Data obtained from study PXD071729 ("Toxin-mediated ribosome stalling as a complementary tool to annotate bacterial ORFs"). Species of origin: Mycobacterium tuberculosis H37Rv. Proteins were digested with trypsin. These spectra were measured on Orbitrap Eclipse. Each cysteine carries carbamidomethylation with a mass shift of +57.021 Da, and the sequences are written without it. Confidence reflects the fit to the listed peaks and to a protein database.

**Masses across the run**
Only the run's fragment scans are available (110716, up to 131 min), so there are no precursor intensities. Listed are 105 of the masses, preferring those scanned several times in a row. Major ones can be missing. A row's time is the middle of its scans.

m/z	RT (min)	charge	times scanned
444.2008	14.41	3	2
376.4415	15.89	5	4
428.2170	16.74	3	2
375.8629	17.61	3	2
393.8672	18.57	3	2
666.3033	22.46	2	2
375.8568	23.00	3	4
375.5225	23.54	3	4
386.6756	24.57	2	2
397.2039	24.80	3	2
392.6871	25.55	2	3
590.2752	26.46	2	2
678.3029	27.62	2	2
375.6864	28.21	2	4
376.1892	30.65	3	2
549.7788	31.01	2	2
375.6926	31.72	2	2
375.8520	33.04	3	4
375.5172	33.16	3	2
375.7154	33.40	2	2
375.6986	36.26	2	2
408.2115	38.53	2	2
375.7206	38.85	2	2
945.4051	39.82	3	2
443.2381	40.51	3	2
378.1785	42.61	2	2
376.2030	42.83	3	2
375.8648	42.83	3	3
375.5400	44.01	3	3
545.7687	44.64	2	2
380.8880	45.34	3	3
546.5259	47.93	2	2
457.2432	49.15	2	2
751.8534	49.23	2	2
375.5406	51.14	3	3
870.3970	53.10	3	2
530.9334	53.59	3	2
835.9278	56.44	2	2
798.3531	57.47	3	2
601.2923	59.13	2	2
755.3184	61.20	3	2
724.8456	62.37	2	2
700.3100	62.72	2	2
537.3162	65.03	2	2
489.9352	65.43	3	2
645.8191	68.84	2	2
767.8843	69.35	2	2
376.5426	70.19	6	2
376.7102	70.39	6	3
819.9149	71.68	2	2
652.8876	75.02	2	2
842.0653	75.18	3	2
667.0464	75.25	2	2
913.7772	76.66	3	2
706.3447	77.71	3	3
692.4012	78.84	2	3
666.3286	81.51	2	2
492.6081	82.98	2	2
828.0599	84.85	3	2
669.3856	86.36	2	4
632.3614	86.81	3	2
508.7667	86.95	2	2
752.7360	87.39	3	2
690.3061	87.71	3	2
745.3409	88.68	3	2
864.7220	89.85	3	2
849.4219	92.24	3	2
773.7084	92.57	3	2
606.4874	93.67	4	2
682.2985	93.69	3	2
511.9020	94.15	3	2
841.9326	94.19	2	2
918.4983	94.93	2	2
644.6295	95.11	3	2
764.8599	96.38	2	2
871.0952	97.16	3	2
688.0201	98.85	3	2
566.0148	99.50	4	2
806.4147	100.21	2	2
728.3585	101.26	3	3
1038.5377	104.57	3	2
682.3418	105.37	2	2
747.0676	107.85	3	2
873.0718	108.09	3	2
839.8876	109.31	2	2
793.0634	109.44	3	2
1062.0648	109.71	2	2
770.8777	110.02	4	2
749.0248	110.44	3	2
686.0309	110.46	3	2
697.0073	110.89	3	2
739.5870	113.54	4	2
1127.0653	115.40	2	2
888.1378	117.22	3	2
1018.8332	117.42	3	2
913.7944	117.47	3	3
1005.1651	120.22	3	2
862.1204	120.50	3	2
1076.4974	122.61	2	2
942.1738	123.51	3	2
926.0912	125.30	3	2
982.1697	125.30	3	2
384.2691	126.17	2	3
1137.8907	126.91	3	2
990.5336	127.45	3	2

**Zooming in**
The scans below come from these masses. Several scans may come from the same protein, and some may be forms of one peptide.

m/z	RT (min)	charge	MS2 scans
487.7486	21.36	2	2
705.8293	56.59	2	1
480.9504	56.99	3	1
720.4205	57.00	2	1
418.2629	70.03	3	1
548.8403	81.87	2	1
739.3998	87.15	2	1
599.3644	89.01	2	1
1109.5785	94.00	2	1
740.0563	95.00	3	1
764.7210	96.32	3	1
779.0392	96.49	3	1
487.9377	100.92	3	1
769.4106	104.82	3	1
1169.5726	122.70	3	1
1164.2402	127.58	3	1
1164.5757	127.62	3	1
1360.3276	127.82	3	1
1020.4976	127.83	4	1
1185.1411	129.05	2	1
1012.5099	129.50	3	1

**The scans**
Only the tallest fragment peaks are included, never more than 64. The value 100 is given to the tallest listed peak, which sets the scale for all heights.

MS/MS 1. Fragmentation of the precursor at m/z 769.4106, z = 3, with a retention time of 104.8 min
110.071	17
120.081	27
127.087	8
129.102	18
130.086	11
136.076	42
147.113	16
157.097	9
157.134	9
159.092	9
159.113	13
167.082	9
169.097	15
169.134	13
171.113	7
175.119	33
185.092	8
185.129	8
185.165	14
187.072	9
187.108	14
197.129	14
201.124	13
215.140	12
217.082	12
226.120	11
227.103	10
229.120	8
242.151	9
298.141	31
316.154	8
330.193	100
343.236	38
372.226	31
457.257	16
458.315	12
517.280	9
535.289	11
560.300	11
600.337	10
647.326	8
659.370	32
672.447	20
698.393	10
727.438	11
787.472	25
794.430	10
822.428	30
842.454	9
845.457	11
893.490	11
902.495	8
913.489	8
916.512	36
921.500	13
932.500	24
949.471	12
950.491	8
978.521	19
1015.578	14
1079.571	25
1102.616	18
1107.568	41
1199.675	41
Match: RFQQVYVGEPSVEDTIGILR
Est. probability: 99%
From: Chaperone protein ClpB (clpB, P9WPD1)
Annotated peaks: 120.081 [imm F] | 136.076 [imm Y] | 175.119 [y1] | 298.141 [int. SVE-H2O] | 316.154 [int. SVE] | 330.193 [b5^2+] | 458.315 [y4] | 560.300 [b4] | 600.337 [y11^2+] | 659.370 [b5] | 672.447 [y6] | 787.472 [y7] | 822.428 [b6] | 916.512 [y8] | 921.500 [b7] | 978.521 [b8] | 1015.578 [y9] | 1079.571 [a9] | 1102.616 [y10] | 1107.568 [b9] | 1199.675 [y11]

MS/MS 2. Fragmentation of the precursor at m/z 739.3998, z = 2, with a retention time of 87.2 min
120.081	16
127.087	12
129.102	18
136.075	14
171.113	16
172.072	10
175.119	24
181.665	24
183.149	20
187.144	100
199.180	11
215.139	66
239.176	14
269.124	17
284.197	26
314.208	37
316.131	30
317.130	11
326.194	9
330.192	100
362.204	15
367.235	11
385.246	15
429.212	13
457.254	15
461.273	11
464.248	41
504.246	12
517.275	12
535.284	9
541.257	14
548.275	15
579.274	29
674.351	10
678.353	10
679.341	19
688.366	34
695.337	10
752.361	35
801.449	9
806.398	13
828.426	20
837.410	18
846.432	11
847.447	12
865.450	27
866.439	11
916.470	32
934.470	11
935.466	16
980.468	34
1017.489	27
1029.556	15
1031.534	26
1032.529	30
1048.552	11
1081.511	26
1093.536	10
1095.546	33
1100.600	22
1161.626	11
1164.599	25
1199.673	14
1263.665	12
Match: TIVALDLGSM(ox)VAGSK
Est. probability: 99%
From: Chaperone protein ClpB (clpB, P9WPD1)
Annotated peaks: 129.102 [y1-H2O] | 187.144 [a2] | 215.139 [b2] | 284.197 [int. IVA] | 314.208 [b3] | 362.204 [y4] | 367.235 [b4-H2O] | 385.246 [b4] | 461.273 [y5] | 688.366 [y8-CH4SO] | 695.337 [y7] | 752.361 [y8] | 801.449 [y9-CH4SO] | 865.450 [y9] | 916.470 [y10-CH4SO] | 980.468 [y10] | 1029.556 [y11-CH4SO] | 1100.600 [y12-CH4SO] | 1164.599 [y12] | 1263.665 [y13]

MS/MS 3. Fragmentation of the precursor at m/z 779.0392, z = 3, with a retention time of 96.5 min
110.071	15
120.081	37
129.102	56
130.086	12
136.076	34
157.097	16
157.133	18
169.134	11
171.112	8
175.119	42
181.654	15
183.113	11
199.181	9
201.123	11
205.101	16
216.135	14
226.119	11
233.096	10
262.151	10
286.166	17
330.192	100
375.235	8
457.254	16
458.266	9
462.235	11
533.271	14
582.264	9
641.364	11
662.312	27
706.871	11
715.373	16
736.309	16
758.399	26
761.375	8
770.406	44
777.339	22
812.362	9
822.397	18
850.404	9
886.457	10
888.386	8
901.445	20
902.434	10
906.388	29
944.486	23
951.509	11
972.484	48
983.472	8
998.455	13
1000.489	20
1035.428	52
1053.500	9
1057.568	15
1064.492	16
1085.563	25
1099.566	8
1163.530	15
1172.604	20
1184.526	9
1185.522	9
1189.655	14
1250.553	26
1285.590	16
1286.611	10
Match: RLEIEEMALSKEEDEASAER
Est. probability: 99%
From: Chaperone protein ClpB (clpB, P9WPD1)
Annotated peaks: 175.119 [y1] | 462.235 [y4] | 533.271 [y5] | 582.264 [y10^2+] | 641.364 [b5] | 662.312 [y6] | 715.373 [b12^2+] | 770.406 [b6] | 777.339 [y7] | 901.445 [b7] | 906.388 [y8] | 944.486 [a8] | 972.484 [b8] | 1035.428 [y9] | 1057.568 [a9] | 1085.563 [b9] | 1163.530 [y10] | 1172.604 [b10] | 1250.553 [y11]

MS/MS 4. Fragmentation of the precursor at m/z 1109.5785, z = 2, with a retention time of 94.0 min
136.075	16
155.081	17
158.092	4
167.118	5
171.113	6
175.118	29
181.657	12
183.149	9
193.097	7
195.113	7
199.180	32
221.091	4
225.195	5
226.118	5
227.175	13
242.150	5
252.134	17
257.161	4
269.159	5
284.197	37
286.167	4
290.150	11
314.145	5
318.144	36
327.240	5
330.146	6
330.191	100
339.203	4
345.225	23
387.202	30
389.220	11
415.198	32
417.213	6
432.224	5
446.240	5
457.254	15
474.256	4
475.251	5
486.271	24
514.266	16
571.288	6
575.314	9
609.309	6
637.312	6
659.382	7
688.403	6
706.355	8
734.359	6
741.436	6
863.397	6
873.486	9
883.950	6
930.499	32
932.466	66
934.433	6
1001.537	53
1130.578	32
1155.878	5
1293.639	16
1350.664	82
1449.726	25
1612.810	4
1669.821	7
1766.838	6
Match: LIGAPPGYVGYEAGGQLTEAVR
Est. probability: 99%
From: Chaperone protein ClpB (clpB, P9WPD1)
Annotated peaks: 136.075 [imm Y] | 155.081 [int. PG] | 158.092 [y1-NH3] | 167.118 [int. PP-CO] | 171.113 [int. IG] | 175.118 [y1] | 193.097 [int. GY-CO] | 195.113 [int. PP] | 199.180 [a2] | 221.091 [int. GY] | 226.118 [int. GAP] | 227.175 [b2] | 242.150 [int. QL] | 252.134 [int. PPG] | 257.161 [y2-NH3] | 284.197 [b3] | 314.145 [int. AGGQ] | 318.144 [int. PGY] | 339.203 [int. IGAP] | 345.225 [y3] | 415.198 [int. PPGY] | 417.213 [int. PGYV] | 514.266 [int. PPGYV] | 571.288 [int. PPGYVG] | 575.314 [y5] | 688.403 [y6] | 873.486 [y8] | 883.950 [y17^2+] | 930.499 [y9] | 932.466 [y18^2+] | 1001.537 [y10] | 1130.578 [y11] | 1293.639 [y12] | 1350.664 [y13] | 1449.726 [y14] | 1612.810 [y15] | 1669.821 [y16]

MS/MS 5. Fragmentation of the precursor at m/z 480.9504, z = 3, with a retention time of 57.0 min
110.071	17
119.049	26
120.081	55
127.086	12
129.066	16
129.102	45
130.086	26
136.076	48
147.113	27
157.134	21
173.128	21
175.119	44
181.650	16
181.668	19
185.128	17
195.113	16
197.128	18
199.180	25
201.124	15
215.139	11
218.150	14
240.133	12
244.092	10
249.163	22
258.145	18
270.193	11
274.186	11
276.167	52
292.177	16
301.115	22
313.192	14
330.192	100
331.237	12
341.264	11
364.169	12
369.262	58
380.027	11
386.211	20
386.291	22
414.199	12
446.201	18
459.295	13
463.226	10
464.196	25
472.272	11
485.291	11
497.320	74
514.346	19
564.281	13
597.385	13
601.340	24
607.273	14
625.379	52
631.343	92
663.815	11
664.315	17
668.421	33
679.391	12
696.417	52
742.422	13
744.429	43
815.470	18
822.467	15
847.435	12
Match: RLVQQAIGDQLAK as its M+1 isotope
Est. probability: 99%
From: Chaperone protein ClpB (clpB, P9WPD1)
Annotated peaks: 127.086 [b2-NH3^2+] | 129.102 [y1-H2O] | 130.086 [y1-NH3] | 147.113 [y1] | 201.124 [y2-NH3] | 218.150 [y2] | 249.163 [b4^2+] | 270.193 [b2] | 301.115 [int. GDQ] | 313.192 [b5^2+] | 331.237 [y3] | 341.264 [a3] | 369.262 [b3] | 414.199 [int. IGDQ] | 459.295 [y4] | 472.272 [y9^2+] | 497.320 [b4] | 597.385 [a5] | 625.379 [b5] | 631.343 [y6] | 668.421 [a6] | 679.391 [b6-NH3] | 696.417 [b6] | 744.429 [y7] | 815.470 [y8]

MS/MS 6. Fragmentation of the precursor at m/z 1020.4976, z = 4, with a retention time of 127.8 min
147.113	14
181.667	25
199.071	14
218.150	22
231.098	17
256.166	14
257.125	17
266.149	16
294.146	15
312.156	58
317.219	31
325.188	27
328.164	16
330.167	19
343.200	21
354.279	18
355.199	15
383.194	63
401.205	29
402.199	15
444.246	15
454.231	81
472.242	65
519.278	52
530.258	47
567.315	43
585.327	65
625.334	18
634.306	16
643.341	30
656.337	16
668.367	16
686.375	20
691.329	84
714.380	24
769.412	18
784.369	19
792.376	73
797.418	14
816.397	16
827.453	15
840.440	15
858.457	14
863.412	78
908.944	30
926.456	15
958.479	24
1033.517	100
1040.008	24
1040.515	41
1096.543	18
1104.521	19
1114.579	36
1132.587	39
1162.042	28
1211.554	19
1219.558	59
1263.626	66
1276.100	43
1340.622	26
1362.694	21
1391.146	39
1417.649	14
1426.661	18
Match: ESLAAITTAQQLATELDDEYVSTEHVMVGLATGDSDVAK
Est. probability: 99%
From: Chaperone protein ClpB (clpB, P9WPD1)
Annotated peaks: 147.113 [y1] | 199.071 [b2-H2O] | 218.150 [y2] | 231.098 [int. TE] | 256.166 [int. LAA] | 257.125 [int. QQ] | 312.156 [b3-H2O] | 317.219 [y3] | 328.164 [int. AQQ] | 330.167 [b3] | 343.200 [int. SLAA] | 383.194 [b4-H2O] | 401.205 [b4] | 402.199 [int. TTAQ] | 444.246 [a5] | 454.231 [b5-H2O] | 472.242 [b5] | 519.278 [y5] | 567.315 [b6-H2O] | 585.327 [b6] | 634.306 [y6] | 668.367 [b7-H2O] | 686.375 [b7] | 691.329 [y7] | 769.412 [b8-H2O] | 792.376 [y8] | 840.440 [b9-H2O] | 858.457 [b9] | 863.412 [y9] | 908.944 [y18^2+] | 958.479 [y19^2+] | 1033.517 [y11] | 1040.008 [y20^2+] | 1040.515 [y20^2+ M+1] | 1104.521 [y21^2+] | 1114.579 [b11] | 1132.587 [y12] | 1162.042 [y22^2+] | 1219.558 [y23^2+] | 1263.626 [y13] | 1276.100 [y24^2+] | 1340.622 [y25^2+] | 1362.694 [y14] | 1391.146 [y26^2+] | 1417.649 [y27-H2O^2+] | 1426.661 [y27^2+]

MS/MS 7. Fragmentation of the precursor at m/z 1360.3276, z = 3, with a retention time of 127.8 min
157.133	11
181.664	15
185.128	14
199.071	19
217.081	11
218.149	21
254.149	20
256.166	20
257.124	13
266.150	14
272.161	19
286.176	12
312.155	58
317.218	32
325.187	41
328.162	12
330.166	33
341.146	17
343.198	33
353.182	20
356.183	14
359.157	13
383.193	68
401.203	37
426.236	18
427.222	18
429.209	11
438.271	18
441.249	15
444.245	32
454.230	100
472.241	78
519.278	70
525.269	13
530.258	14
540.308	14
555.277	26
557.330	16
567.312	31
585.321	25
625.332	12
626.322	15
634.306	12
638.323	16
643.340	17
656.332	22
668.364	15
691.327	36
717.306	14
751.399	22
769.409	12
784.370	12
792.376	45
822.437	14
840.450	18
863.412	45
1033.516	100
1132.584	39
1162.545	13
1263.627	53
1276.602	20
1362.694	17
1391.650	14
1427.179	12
Same neutral mass as scan 6, in a different charge state and at about the same time. The peaks in common include scan 6's y6, y7, y8, y9, y11, y12, y13 and y14.
Match: ESLAAITTAQQLATELDDEYVSTEHVMVGLATGDSDVAK
Est. probability: 90%
From: Chaperone protein ClpB (clpB, P9WPD1)
Annotated peaks: 157.133 [int. LA-CO] | 185.128 [int. LA] | 199.071 [b2-H2O] | 217.081 [b2] | 218.149 [y2] | 254.149 [int. SLA-H2O] | 256.166 [int. LAA] | 257.124 [int. QQ] | 272.161 [int. SLA] | 286.176 [int. AIT] | 312.155 [b3-H2O] | 317.218 [y3] | 328.162 [int. AQQ] | 330.166 [b3] | 343.198 [int. SLAA] | 383.193 [b4-H2O] | 401.203 [b4] | 429.209 [int. TAQQ] | 441.249 [int. AQQL] | 444.245 [a5] | 454.230 [b5-H2O] | 472.241 [b5] | 519.278 [y5] | 557.330 [a6] | 567.312 [b6-H2O] | 585.321 [b6] | 634.306 [y6] | 668.364 [b7-H2O] | 691.327 [y7] | 769.409 [b8-H2O] | 792.376 [y8] | 840.450 [b9-H2O] | 863.412 [y9] | 1033.516 [y11] | 1132.584 [y12] | 1263.627 [y13] | 1362.694 [y14]

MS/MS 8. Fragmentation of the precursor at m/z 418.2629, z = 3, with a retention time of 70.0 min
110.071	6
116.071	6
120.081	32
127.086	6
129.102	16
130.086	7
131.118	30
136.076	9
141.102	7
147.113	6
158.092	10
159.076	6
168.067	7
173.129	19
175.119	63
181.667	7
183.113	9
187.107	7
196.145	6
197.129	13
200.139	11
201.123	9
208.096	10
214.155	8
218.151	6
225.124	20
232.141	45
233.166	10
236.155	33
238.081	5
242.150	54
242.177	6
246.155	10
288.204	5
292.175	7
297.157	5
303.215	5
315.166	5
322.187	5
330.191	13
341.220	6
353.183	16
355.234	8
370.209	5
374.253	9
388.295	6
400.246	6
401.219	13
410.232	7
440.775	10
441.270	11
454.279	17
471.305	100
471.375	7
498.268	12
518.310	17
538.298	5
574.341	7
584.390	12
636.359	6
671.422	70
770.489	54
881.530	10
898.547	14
Match: LQLQVSLPAKR
Est. probability: 99%
From: Chaperone protein ClpB (clpB, P9WPD1)
Annotated peaks: 158.092 [y1-NH3] | 173.129 [int. SL-CO] | 175.119 [y1] | 183.113 [int. SL-H2O] | 187.107 [int. VS] | 200.139 [int. AK] | 201.123 [int. SL] | 214.155 [a2] | 225.124 [b2-NH3] | 236.155 [y4^2+] | 242.150 [b2] | 297.157 [int. QVS-H2O] | 303.215 [y2] | 315.166 [int. QVS] | 341.220 [int. LQV] | 355.234 [b3] | 370.209 [int. QLQ] | 374.253 [y3] | 440.775 [y8-H2O^2+] | 454.279 [y4-NH3] | 471.305 [y4] | 584.390 [y5] | 671.422 [y6] | 770.489 [y7] | 881.530 [y8-NH3] | 898.547 [y8]

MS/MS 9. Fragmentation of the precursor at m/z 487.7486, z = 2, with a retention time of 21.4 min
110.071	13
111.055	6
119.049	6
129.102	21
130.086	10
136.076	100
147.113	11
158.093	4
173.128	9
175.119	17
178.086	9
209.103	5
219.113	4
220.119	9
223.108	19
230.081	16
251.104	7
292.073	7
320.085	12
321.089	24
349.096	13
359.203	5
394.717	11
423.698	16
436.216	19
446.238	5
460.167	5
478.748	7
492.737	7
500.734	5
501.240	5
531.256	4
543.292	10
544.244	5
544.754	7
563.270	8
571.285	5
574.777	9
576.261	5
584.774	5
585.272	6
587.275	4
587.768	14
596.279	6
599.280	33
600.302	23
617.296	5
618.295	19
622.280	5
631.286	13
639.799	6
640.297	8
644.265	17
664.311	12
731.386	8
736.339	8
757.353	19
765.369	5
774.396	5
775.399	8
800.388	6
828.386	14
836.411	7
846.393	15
Match: AERDGDLAK
Est. probability: 80%
Close rivals: anything else [20%]
From: Chaperone protein ClpB (clpB, P9WPD1), if the peptide is right
Annotated peaks: 129.102 [y1-H2O] | 130.086 [y1-NH3] | 147.113 [y1] | 478.748 [precursor-H2O^2+] | 600.302 [y6-H2O] | 644.265 [b6] | 757.353 [b7] | 800.388 [a8] | 828.386 [b8]

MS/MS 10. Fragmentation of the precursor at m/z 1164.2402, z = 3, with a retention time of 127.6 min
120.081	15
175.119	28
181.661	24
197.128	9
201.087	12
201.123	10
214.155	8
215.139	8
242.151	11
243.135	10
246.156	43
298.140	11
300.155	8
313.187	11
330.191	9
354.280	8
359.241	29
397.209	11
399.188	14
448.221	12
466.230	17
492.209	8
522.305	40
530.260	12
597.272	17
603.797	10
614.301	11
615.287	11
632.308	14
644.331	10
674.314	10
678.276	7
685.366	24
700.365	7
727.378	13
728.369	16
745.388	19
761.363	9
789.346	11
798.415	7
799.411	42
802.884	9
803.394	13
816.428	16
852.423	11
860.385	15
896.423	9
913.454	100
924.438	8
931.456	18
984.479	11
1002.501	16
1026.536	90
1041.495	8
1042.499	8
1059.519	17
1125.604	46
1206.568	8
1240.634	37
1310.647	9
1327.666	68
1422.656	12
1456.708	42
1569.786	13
Match: QLATSMLADAGFTDVTVAEIESDVLNNYYIAR
Est. probability: 99%
From: S-adenosylmethionine-dependent methyltransferase Rv2258c (Rv2258c, O53532)
Annotated peaks: 120.081 [imm F] | 175.119 [y1] | 201.087 [int. AE] | 201.123 [int. VT] | 214.155 [a2] | 215.139 [int. EI-CO] | 242.151 [b2] | 243.135 [int. EI] | 246.156 [y2] | 300.155 [int. LAD] | 313.187 [b3] | 359.241 [y3] | 397.209 [b4-NH3] | 522.305 [y4] | 614.301 [b6-H2O] | 615.287 [b6-NH3] | 632.308 [b6] | 685.366 [y5] | 727.378 [b7-H2O] | 728.369 [b7-NH3] | 745.388 [b7] | 798.415 [b8-H2O] | 799.411 [y6] | 816.428 [b8] | 896.423 [y7-NH3] | 913.454 [y7] | 931.456 [b9] | 984.479 [b10-H2O] | 1002.501 [b10] | 1026.536 [y8] | 1041.495 [b11-H2O] | 1042.499 [b11-H2O M+1] | 1059.519 [b11] | 1125.604 [y9] | 1240.634 [y10] | 1310.647 [y11-NH3] | 1327.666 [y11] | 1422.656 [b14] | 1456.708 [y12] | 1569.786 [y13]

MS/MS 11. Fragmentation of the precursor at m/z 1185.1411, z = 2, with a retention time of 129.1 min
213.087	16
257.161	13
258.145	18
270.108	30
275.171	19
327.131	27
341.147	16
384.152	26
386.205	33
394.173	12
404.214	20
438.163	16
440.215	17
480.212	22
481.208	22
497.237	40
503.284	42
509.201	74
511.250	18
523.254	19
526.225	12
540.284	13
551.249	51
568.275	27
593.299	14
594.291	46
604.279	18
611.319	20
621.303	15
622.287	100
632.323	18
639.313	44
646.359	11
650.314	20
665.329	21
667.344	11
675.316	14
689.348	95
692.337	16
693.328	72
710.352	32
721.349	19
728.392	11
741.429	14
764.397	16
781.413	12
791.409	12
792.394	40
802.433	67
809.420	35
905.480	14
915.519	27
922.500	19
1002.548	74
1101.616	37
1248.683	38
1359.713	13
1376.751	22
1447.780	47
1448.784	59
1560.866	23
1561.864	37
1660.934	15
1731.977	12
Match: AAGPDNLAVIAQFVSLLGEVEQK
Est. probability: 99%
From: S-adenosylmethionine-dependent methyltransferase Rv2258c (Rv2258c, O53532)
Annotated peaks: 213.087 [int. PD] | 257.161 [y2-H2O] | 258.145 [y2-NH3] | 270.108 [int. GPD] | 275.171 [y2] | 327.131 [int. PDN] | 341.147 [int. AGPD] | 384.152 [int. GPDN] | 386.205 [y3-H2O] | 394.173 [b5-H2O] | 404.214 [y3] | 440.215 [int. PDNL] | 503.284 [y4] | 509.201 [b6-NH3] | 511.250 [int. PDNLA] | 526.225 [b6] | 611.319 [a7] | 621.303 [b7-H2O] | 622.287 [b7-NH3] | 632.323 [y5] | 639.313 [b7] | 689.348 [y6] | 692.337 [b8-H2O] | 693.328 [b8-NH3] | 710.352 [b8] | 791.409 [b9-H2O] | 792.394 [b9-NH3] | 802.433 [y7] | 809.420 [b9] | 905.480 [b10-NH3] | 915.519 [y8] | 922.500 [b10] | 1002.548 [y9] | 1101.616 [y10] | 1248.683 [y11] | 1359.713 [y12-NH3] | 1376.751 [y12] | 1447.780 [y13] | 1448.784 [y13 M+1] | 1560.866 [y14] | 1561.864 [y14 M+1]

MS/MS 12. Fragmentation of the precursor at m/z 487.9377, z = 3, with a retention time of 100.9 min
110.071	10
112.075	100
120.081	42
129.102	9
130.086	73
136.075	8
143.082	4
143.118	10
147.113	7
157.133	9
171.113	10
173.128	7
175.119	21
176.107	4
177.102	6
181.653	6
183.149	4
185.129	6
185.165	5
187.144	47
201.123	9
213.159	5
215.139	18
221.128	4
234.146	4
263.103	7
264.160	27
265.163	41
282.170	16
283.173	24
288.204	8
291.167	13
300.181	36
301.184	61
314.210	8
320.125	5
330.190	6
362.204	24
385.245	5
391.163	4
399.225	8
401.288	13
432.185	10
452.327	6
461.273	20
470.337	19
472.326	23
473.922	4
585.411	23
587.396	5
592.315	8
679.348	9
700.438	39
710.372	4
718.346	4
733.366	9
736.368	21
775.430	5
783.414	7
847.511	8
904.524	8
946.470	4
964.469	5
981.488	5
Against scan 2, this peptide measures about 15.99 Da lighter. Shared peaks include that scan's b2, b3, b4, y4 and y5. Shifted by that mass: that scan's y7 to 679.348, y8 to 736.368, y10 to 964.469.
Match: TIVALDLGSMVAGSK
Est. probability: 99%
From: Chaperone protein ClpB (clpB, P9WPD1)
Annotated peaks: 129.102 [y1-H2O] | 130.086 [y1-NH3] | 147.113 [y1] | 187.144 [a2] | 215.139 [b2] | 234.146 [y2] | 291.167 [y3] | 314.210 [b3] | 362.204 [y4] | 385.245 [b4] | 399.225 [int. VALD] | 461.273 [y5] | 592.315 [y6] | 679.348 [y7] | 736.368 [y8] | 946.470 [y10-H2O] | 964.469 [y10]

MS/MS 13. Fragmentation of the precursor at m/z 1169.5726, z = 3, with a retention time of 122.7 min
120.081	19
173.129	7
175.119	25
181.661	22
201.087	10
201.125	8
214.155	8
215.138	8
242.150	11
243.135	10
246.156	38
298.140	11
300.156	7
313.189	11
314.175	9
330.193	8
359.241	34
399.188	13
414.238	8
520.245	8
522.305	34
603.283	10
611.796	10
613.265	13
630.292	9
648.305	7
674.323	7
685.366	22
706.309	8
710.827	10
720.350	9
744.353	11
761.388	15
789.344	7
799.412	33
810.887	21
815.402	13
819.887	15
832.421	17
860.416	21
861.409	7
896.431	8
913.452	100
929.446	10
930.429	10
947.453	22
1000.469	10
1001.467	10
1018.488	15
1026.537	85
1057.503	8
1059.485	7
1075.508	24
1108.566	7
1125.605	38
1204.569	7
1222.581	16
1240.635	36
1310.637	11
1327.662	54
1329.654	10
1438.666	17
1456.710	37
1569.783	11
Relative to scan 10, this peptide measures about 16.00 Da heavier. The peaks in common include that scan's y6, y7, y8, y9, y10, y11, y12 and y13. Moved by the same mass: scan 10's b6 to 648.305, b7 to 761.388, b8 to 832.421, b9 to 947.453, b10 to 1018.488.
Match: QLATSM(ox)LADAGFTDVTVAEIESDVLNNYYIAR
Est. probability: 99%
From: S-adenosylmethionine-dependent methyltransferase Rv2258c (Rv2258c, O53532)
Annotated peaks: 120.081 [imm F] | 173.129 [int. VT-CO] | 175.119 [y1] | 201.087 [int. AE] | 201.125 [int. VT] | 214.155 [a2] | 215.138 [int. EI-CO] | 242.150 [b2] | 243.135 [int. EI] | 246.156 [y2] | 300.156 [int. LAD] | 313.189 [b3] | 359.241 [y3] | 414.238 [b4] | 522.305 [y4] | 630.292 [b6-H2O] | 648.305 [b6] | 685.366 [y5] | 720.350 [y12-NH3^2+] | 744.353 [b7-NH3] | 761.388 [b7] | 799.412 [y6] | 815.402 [b8-NH3] | 832.421 [b8] | 896.431 [y7-NH3] | 913.452 [y7] | 929.446 [b9-H2O] | 930.429 [b9-NH3] | 947.453 [b9] | 1000.469 [b10-H2O] | 1001.467 [b10-NH3] | 1018.488 [b10] | 1026.537 [y8] | 1057.503 [b11-H2O] | 1075.508 [b11] | 1125.605 [y9] | 1204.569 [b12-H2O] | 1222.581 [b12] | 1240.635 [y10] | 1310.637 [y11-NH3] | 1327.662 [y11] | 1438.666 [b14] | 1456.710 [y12] | 1569.783 [y13]

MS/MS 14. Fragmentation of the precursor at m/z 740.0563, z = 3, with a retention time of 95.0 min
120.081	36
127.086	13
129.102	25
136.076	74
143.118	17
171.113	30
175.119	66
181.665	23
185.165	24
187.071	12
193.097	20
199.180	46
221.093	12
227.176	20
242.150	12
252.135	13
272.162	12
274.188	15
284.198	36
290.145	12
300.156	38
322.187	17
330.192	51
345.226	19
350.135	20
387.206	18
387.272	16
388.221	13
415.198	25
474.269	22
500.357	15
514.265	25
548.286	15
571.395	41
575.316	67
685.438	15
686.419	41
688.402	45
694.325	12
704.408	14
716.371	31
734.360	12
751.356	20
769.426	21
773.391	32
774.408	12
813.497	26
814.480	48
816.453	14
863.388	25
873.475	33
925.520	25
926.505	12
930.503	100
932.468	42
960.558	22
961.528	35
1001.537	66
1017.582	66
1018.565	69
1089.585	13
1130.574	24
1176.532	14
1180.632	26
The same neutral mass as scan 4, at another charge. Shared peaks include scan 4's y3, y5, y6, y8, y9, y10, y11 and y18^2+.
Match: LIGAPPGYVGYEAGGQLTEAVR
Est. probability: 99%
From: Chaperone protein ClpB (clpB, P9WPD1)
Annotated peaks: 136.076 [imm Y] | 143.118 [int. IG-CO] | 171.113 [int. IG] | 175.119 [y1] | 193.097 [int. GY-CO] | 199.180 [a2] | 221.093 [int. GY] | 227.176 [b2] | 242.150 [int. QL] | 252.135 [int. PPG] | 274.188 [y2] | 284.198 [b3] | 300.156 [int. EAV] | 345.226 [y3] | 350.135 [int. GYE] | 415.198 [int. PPGY] | 474.269 [y4] | 514.265 [int. PPGYV] | 575.316 [y5] | 688.402 [y6] | 716.371 [y14-H2O^2+] | 769.426 [b8] | 816.453 [y7] | 873.475 [y8] | 925.520 [b10] | 930.503 [y9] | 932.468 [y18^2+] | 1001.537 [y10] | 1130.574 [y11]

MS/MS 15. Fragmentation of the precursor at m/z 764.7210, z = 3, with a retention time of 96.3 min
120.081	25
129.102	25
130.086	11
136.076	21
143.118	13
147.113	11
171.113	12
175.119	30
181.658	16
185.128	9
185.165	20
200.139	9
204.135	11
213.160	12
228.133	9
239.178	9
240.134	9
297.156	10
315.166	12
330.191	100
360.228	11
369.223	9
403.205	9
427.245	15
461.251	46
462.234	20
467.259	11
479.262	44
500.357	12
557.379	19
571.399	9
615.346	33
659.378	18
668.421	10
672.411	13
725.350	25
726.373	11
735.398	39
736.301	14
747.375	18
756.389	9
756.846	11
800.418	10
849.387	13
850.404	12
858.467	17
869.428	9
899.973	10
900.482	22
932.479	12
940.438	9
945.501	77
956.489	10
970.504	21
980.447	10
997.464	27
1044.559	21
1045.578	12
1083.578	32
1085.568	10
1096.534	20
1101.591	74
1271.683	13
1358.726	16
Match: AGVSDPNRPTGAFM(ox)FLGPTGVGK
Est. probability: 90%
From: Chaperone protein ClpB (clpB, P9WPD1)
Annotated peaks: 120.081 [imm F] | 129.102 [y1-H2O] | 130.086 [y1-NH3] | 147.113 [y1] | 200.139 [a3] | 204.135 [y2] | 228.133 [b3] | 297.156 [b4-H2O] | 315.166 [b4] | 360.228 [y4] | 615.346 [y7] | 858.467 [y9-NH3]
Likely interfering peptide: VASGLGVSADDLLGVR/2 at m/z 764.92, with 171.113 [b2] | 175.119 [y1] | 557.379 [y5] | 945.501 [y9] | 1101.591 [y11] | 1358.726 [y14]

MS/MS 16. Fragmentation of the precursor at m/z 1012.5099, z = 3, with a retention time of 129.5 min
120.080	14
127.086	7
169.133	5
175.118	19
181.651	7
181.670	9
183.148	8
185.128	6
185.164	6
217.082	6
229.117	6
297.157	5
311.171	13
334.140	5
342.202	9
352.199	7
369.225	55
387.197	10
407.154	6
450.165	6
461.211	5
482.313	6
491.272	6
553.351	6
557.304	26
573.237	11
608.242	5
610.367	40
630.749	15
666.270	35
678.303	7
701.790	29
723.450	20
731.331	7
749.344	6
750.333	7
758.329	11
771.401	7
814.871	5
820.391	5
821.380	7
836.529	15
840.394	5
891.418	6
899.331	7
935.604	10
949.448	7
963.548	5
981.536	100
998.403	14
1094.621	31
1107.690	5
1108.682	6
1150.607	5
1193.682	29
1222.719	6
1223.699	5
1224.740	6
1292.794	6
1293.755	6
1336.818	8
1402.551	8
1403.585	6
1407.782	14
Match: LM(ox)AEMSGM(diox)VFDAALIDVVLPLVDGLPDR
Est. probability: 25%
Close rivals: LM(ox)AEM(diox)SGMVFDAALIDVVLPLVDGLPDR [10%]; anything else [65%]
From: S-adenosylmethionine-dependent methyltransferase Rv2258c (Rv2258c, O53532), if the peptide is right
Annotated peaks for the leading candidate: 120.080 [imm F] | 175.118 [y1] | 334.140 [int. FDA] | 342.202 [int. LID] | 387.197 [y3] | 461.211 [b4] | 491.272 [y9^2+] | 557.304 [y5] | 771.401 [y7] | 899.331 [b8] | 981.536 [y9] | 998.403 [b9] | 1094.621 [y10] | 1150.607 [y21^2+] | 1193.682 [y11] | 1402.551 [b13] | 1407.782 [y13]

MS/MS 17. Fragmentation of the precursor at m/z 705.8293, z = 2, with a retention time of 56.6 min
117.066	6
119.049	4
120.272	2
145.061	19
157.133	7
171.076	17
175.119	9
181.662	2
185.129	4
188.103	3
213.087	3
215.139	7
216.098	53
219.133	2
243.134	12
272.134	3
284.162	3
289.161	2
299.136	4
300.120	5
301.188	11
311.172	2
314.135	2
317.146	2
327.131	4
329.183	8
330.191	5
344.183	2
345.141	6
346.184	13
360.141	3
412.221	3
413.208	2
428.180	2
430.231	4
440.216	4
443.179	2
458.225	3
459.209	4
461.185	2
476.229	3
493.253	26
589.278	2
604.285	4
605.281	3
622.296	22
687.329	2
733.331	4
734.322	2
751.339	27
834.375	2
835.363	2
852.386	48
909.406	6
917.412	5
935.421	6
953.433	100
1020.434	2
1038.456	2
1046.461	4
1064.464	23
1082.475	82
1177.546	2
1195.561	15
Match: SGALETTEEFGNR
Est. probability: 99%
From: S-adenosylmethionine-dependent methyltransferase Rv2258c (Rv2258c, O53532)
Annotated peaks: 117.066 [a2] | 145.061 [b2] | 157.133 [int. AL-CO] | 175.119 [y1] | 185.129 [int. AL] | 188.103 [a3] | 215.139 [int. LE-CO] | 216.098 [b3] | 243.134 [int. LE] | 272.134 [y2-NH3] | 289.161 [y2] | 301.188 [a4] | 311.172 [b4-H2O] | 329.183 [b4] | 344.183 [int. LET] | 346.184 [y3] | 360.141 [int. TEE] | 430.231 [a5] | 440.216 [b5-H2O] | 458.225 [b5] | 461.185 [int. ETTE] | 476.229 [y4-NH3] | 493.253 [y4] | 589.278 [y10-H2O^2+] | 604.285 [y5-H2O] | 622.296 [y5] | 733.331 [y6-H2O] | 751.339 [y6] | 834.375 [y7-H2O] | 835.363 [y7-NH3] | 852.386 [y7] | 935.421 [y8-H2O] | 953.433 [y8] | 1064.464 [y9-H2O] | 1082.475 [y9] | 1177.546 [y10-H2O] | 1195.561 [y10]

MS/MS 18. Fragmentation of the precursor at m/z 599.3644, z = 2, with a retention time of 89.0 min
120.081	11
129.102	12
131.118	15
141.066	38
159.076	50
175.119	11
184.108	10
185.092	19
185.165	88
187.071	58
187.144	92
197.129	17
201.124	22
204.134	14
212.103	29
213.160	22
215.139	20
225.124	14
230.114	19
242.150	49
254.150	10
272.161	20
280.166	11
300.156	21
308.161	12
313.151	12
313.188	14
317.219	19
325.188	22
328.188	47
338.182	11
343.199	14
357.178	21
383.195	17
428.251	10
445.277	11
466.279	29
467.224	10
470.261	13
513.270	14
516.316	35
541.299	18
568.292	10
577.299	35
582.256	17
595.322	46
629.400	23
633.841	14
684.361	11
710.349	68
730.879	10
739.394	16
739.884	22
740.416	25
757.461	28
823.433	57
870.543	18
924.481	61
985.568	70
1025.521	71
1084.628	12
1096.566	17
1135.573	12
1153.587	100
Match: IVDIQLAQLGK
Est. probability: 99%
From: Chaperone protein ClpB (clpB, P9WPD1)
Annotated peaks: 129.102 [y1-H2O] | 185.165 [a2] | 204.134 [y2] | 213.160 [b2] | 313.188 [int. QLA] | 317.219 [y3] | 328.188 [b3] | 357.178 [int. DIQ] | 428.251 [y4-NH3] | 445.277 [y4] | 470.261 [int. DIQL] | 516.316 [y5] | 629.400 [y6] | 757.461 [y7] | 870.543 [y8] | 985.568 [y9] | 1084.628 [y10]
Likely interfering peptide: GELQTIGATTLDEYRK/3 at m/z 598.98, with 187.071 [b2] | 300.156 [b3] | 466.279 [y3] | 595.322 [y4] | 710.349 [y5] | 823.433 [y6] | 924.481 [y7] | 1096.566 [y9] | 1153.587 [y10]

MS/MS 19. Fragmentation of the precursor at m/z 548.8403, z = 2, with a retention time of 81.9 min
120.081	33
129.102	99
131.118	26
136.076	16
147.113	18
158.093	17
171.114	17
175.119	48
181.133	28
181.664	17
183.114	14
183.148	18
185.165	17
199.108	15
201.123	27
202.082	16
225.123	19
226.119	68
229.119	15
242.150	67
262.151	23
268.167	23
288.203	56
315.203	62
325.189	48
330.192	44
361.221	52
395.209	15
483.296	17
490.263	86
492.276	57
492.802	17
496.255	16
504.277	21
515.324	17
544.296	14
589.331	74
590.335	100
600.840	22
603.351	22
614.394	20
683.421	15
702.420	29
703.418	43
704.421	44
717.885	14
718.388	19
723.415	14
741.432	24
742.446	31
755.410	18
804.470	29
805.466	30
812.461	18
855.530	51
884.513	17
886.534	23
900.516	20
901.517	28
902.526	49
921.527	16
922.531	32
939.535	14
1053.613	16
Against scan 8, the neutral mass is about 156.10 Da lighter. The peaks in common include that scan's b2. Shifted by that mass: that scan's y2 to 147.113 (y1 here), y4 to 315.203 (y3 here), y6 to 515.324 (y5 here), y7 to 614.394 (y6 here), y8 to 742.446 (y7 here).
Match: LQLQVSLPAK
Est. probability: 99%
From: Chaperone protein ClpB (clpB, P9WPD1)
Annotated peaks: 129.102 [y1-H2O] | 147.113 [y1] | 201.123 [y2-NH3] | 225.123 [b2-NH3] | 242.150 [b2] | 315.203 [y3] | 483.296 [b4] | 515.324 [y5] | 614.394 [y6] | 742.446 [y7] | 855.530 [y8]
Likely interfering peptide: KVPQVSTPTLVEVSR/3 at m/z 547.32, with 175.119 [y1] | 262.151 [y2] | 361.221 [y3] | 490.263 [y4] | 589.331 [y5] | 702.420 [y6] | 900.516 [y8]

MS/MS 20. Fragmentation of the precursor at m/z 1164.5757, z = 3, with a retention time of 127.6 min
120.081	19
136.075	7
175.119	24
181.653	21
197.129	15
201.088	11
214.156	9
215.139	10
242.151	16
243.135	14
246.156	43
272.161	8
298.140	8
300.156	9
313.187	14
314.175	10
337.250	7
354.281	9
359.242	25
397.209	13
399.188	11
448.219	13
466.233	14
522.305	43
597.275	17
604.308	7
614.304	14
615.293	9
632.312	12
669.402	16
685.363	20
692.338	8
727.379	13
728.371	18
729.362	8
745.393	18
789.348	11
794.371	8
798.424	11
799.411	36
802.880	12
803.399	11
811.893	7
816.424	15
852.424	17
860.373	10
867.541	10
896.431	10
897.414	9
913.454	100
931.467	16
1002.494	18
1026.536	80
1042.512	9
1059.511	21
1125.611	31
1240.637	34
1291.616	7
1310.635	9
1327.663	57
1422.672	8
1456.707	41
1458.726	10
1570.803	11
Match: QLATSMLADAGFTDVTVAEIESDVLNNYYIAR as its M+1 isotope
Est. probability: 99%
From: S-adenosylmethionine-dependent methyltransferase Rv2258c (Rv2258c, O53532)
Annotated peaks: 120.081 [imm F] | 136.075 [imm Y] | 175.119 [y1] | 201.088 [int. AE] | 214.156 [a2] | 215.139 [int. EI-CO] | 242.151 [b2] | 243.135 [int. EI] | 246.156 [y2] | 272.161 [int. TVA] | 300.156 [int. LAD] | 313.187 [b3] | 359.242 [y3] | 397.209 [b4-NH3] | 522.305 [y4] | 614.304 [b6-H2O] | 632.312 [b6] | 685.363 [y5] | 727.379 [b7-H2O] | 728.371 [b7-NH3] | 745.393 [b7] | 798.424 [b8-H2O] | 799.411 [y6] | 816.424 [b8] | 896.431 [y7-NH3] | 913.454 [y7] | 931.467 [b9] | 1002.494 [b10] | 1026.536 [y8] | 1059.511 [b11] | 1125.611 [y9] | 1240.637 [y10] | 1310.635 [y11-NH3] | 1327.663 [y11] | 1422.672 [b14] | 1456.707 [y12]

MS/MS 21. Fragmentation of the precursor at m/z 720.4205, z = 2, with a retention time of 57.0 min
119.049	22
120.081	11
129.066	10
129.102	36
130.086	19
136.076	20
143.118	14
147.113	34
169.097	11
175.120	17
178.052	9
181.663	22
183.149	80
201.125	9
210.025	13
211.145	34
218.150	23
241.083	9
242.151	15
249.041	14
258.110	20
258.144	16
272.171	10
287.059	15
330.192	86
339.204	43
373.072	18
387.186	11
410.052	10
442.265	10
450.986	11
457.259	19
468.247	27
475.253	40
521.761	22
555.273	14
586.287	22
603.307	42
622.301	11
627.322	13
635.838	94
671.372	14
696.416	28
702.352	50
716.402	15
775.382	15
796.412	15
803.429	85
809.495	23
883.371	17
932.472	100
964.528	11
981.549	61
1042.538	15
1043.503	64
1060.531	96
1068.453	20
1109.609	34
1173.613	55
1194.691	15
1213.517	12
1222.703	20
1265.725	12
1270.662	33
Match: RLVQQAIGDQLAK
Est. probability: 99%
From: Chaperone protein ClpB (clpB, P9WPD1)
Annotated peaks: 129.102 [y1-H2O] | 130.086 [y1-NH3] | 147.113 [y1] | 201.125 [y2-NH3] | 218.150 [y2] | 442.265 [y4-NH3] | 696.416 [b6] | 809.495 [b7] | 964.528 [b9-NH3] | 981.549 [b9] | 1109.609 [b10] | 1194.691 [a11] | 1222.703 [b11] | 1265.725 [y12-H2O]

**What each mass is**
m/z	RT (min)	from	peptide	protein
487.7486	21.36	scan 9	AERDGDLAK (uncertain)	clpB, if the peptide is right
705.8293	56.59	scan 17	SGALETTEEFGNR	Rv2258c
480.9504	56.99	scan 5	RLVQQAIGDQLAK as its M+1 isotope	clpB
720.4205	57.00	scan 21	RLVQQAIGDQLAK	clpB
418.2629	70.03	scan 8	LQLQVSLPAKR	clpB
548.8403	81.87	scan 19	LQLQVSLPAK	clpB
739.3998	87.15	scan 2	TIVALDLGSM(ox)VAGSK	clpB
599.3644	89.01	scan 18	IVDIQLAQLGK	clpB
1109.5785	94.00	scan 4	LIGAPPGYVGYEAGGQLTEAVR	clpB
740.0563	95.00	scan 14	LIGAPPGYVGYEAGGQLTEAVR	clpB
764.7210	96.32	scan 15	AGVSDPNRPTGAFM(ox)FLGPTGVGK	clpB
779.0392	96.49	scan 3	RLEIEEMALSKEEDEASAER	clpB
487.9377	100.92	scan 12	TIVALDLGSMVAGSK	clpB
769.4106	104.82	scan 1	RFQQVYVGEPSVEDTIGILR	clpB
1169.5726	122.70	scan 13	QLATSM(ox)LADAGFTDVTVAEIESDVLNNYYIAR	Rv2258c
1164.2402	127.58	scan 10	QLATSMLADAGFTDVTVAEIESDVLNNYYIAR	Rv2258c
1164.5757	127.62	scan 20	QLATSMLADAGFTDVTVAEIESDVLNNYYIAR as its M+1 isotope	Rv2258c
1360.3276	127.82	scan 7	ESLAAITTAQQLATELDDEYVSTEHVMVGLATGDSDVAK	clpB
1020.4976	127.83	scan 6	ESLAAITTAQQLATELDDEYVSTEHVMVGLATGDSDVAK	clpB
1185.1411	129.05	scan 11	AAGPDNLAVIAQFVSLLGEVEQK	Rv2258c
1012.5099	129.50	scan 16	LM(ox)AEMSGM(diox)VFDAALIDVVLPLVDGLPDR (only a guess)	Rv2258c, if the peptide is right

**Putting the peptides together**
- Scans 1, 2, 3, 4, 5, 6, 7, 8, 12, 14, 15, 18, 19 and 21: 10 peptides of Chaperone protein ClpB (clpB, P9WPD1). These scans cover residues 86-124, 236-250, 333-352, 422-441, 591-613, 648-669, 764-774, 781-791 and 809-821 of its 848 residues. Scan 9 may belong here too.
- Scans 10, 11, 13, 17 and 20: 3 peptides of S-adenosylmethionine-dependent methyltransferase Rv2258c (Rv2258c, O53532). These scans cover residues 2-14, 97-119 and 321-352 of its 353 residues. Scan 16 may belong here too.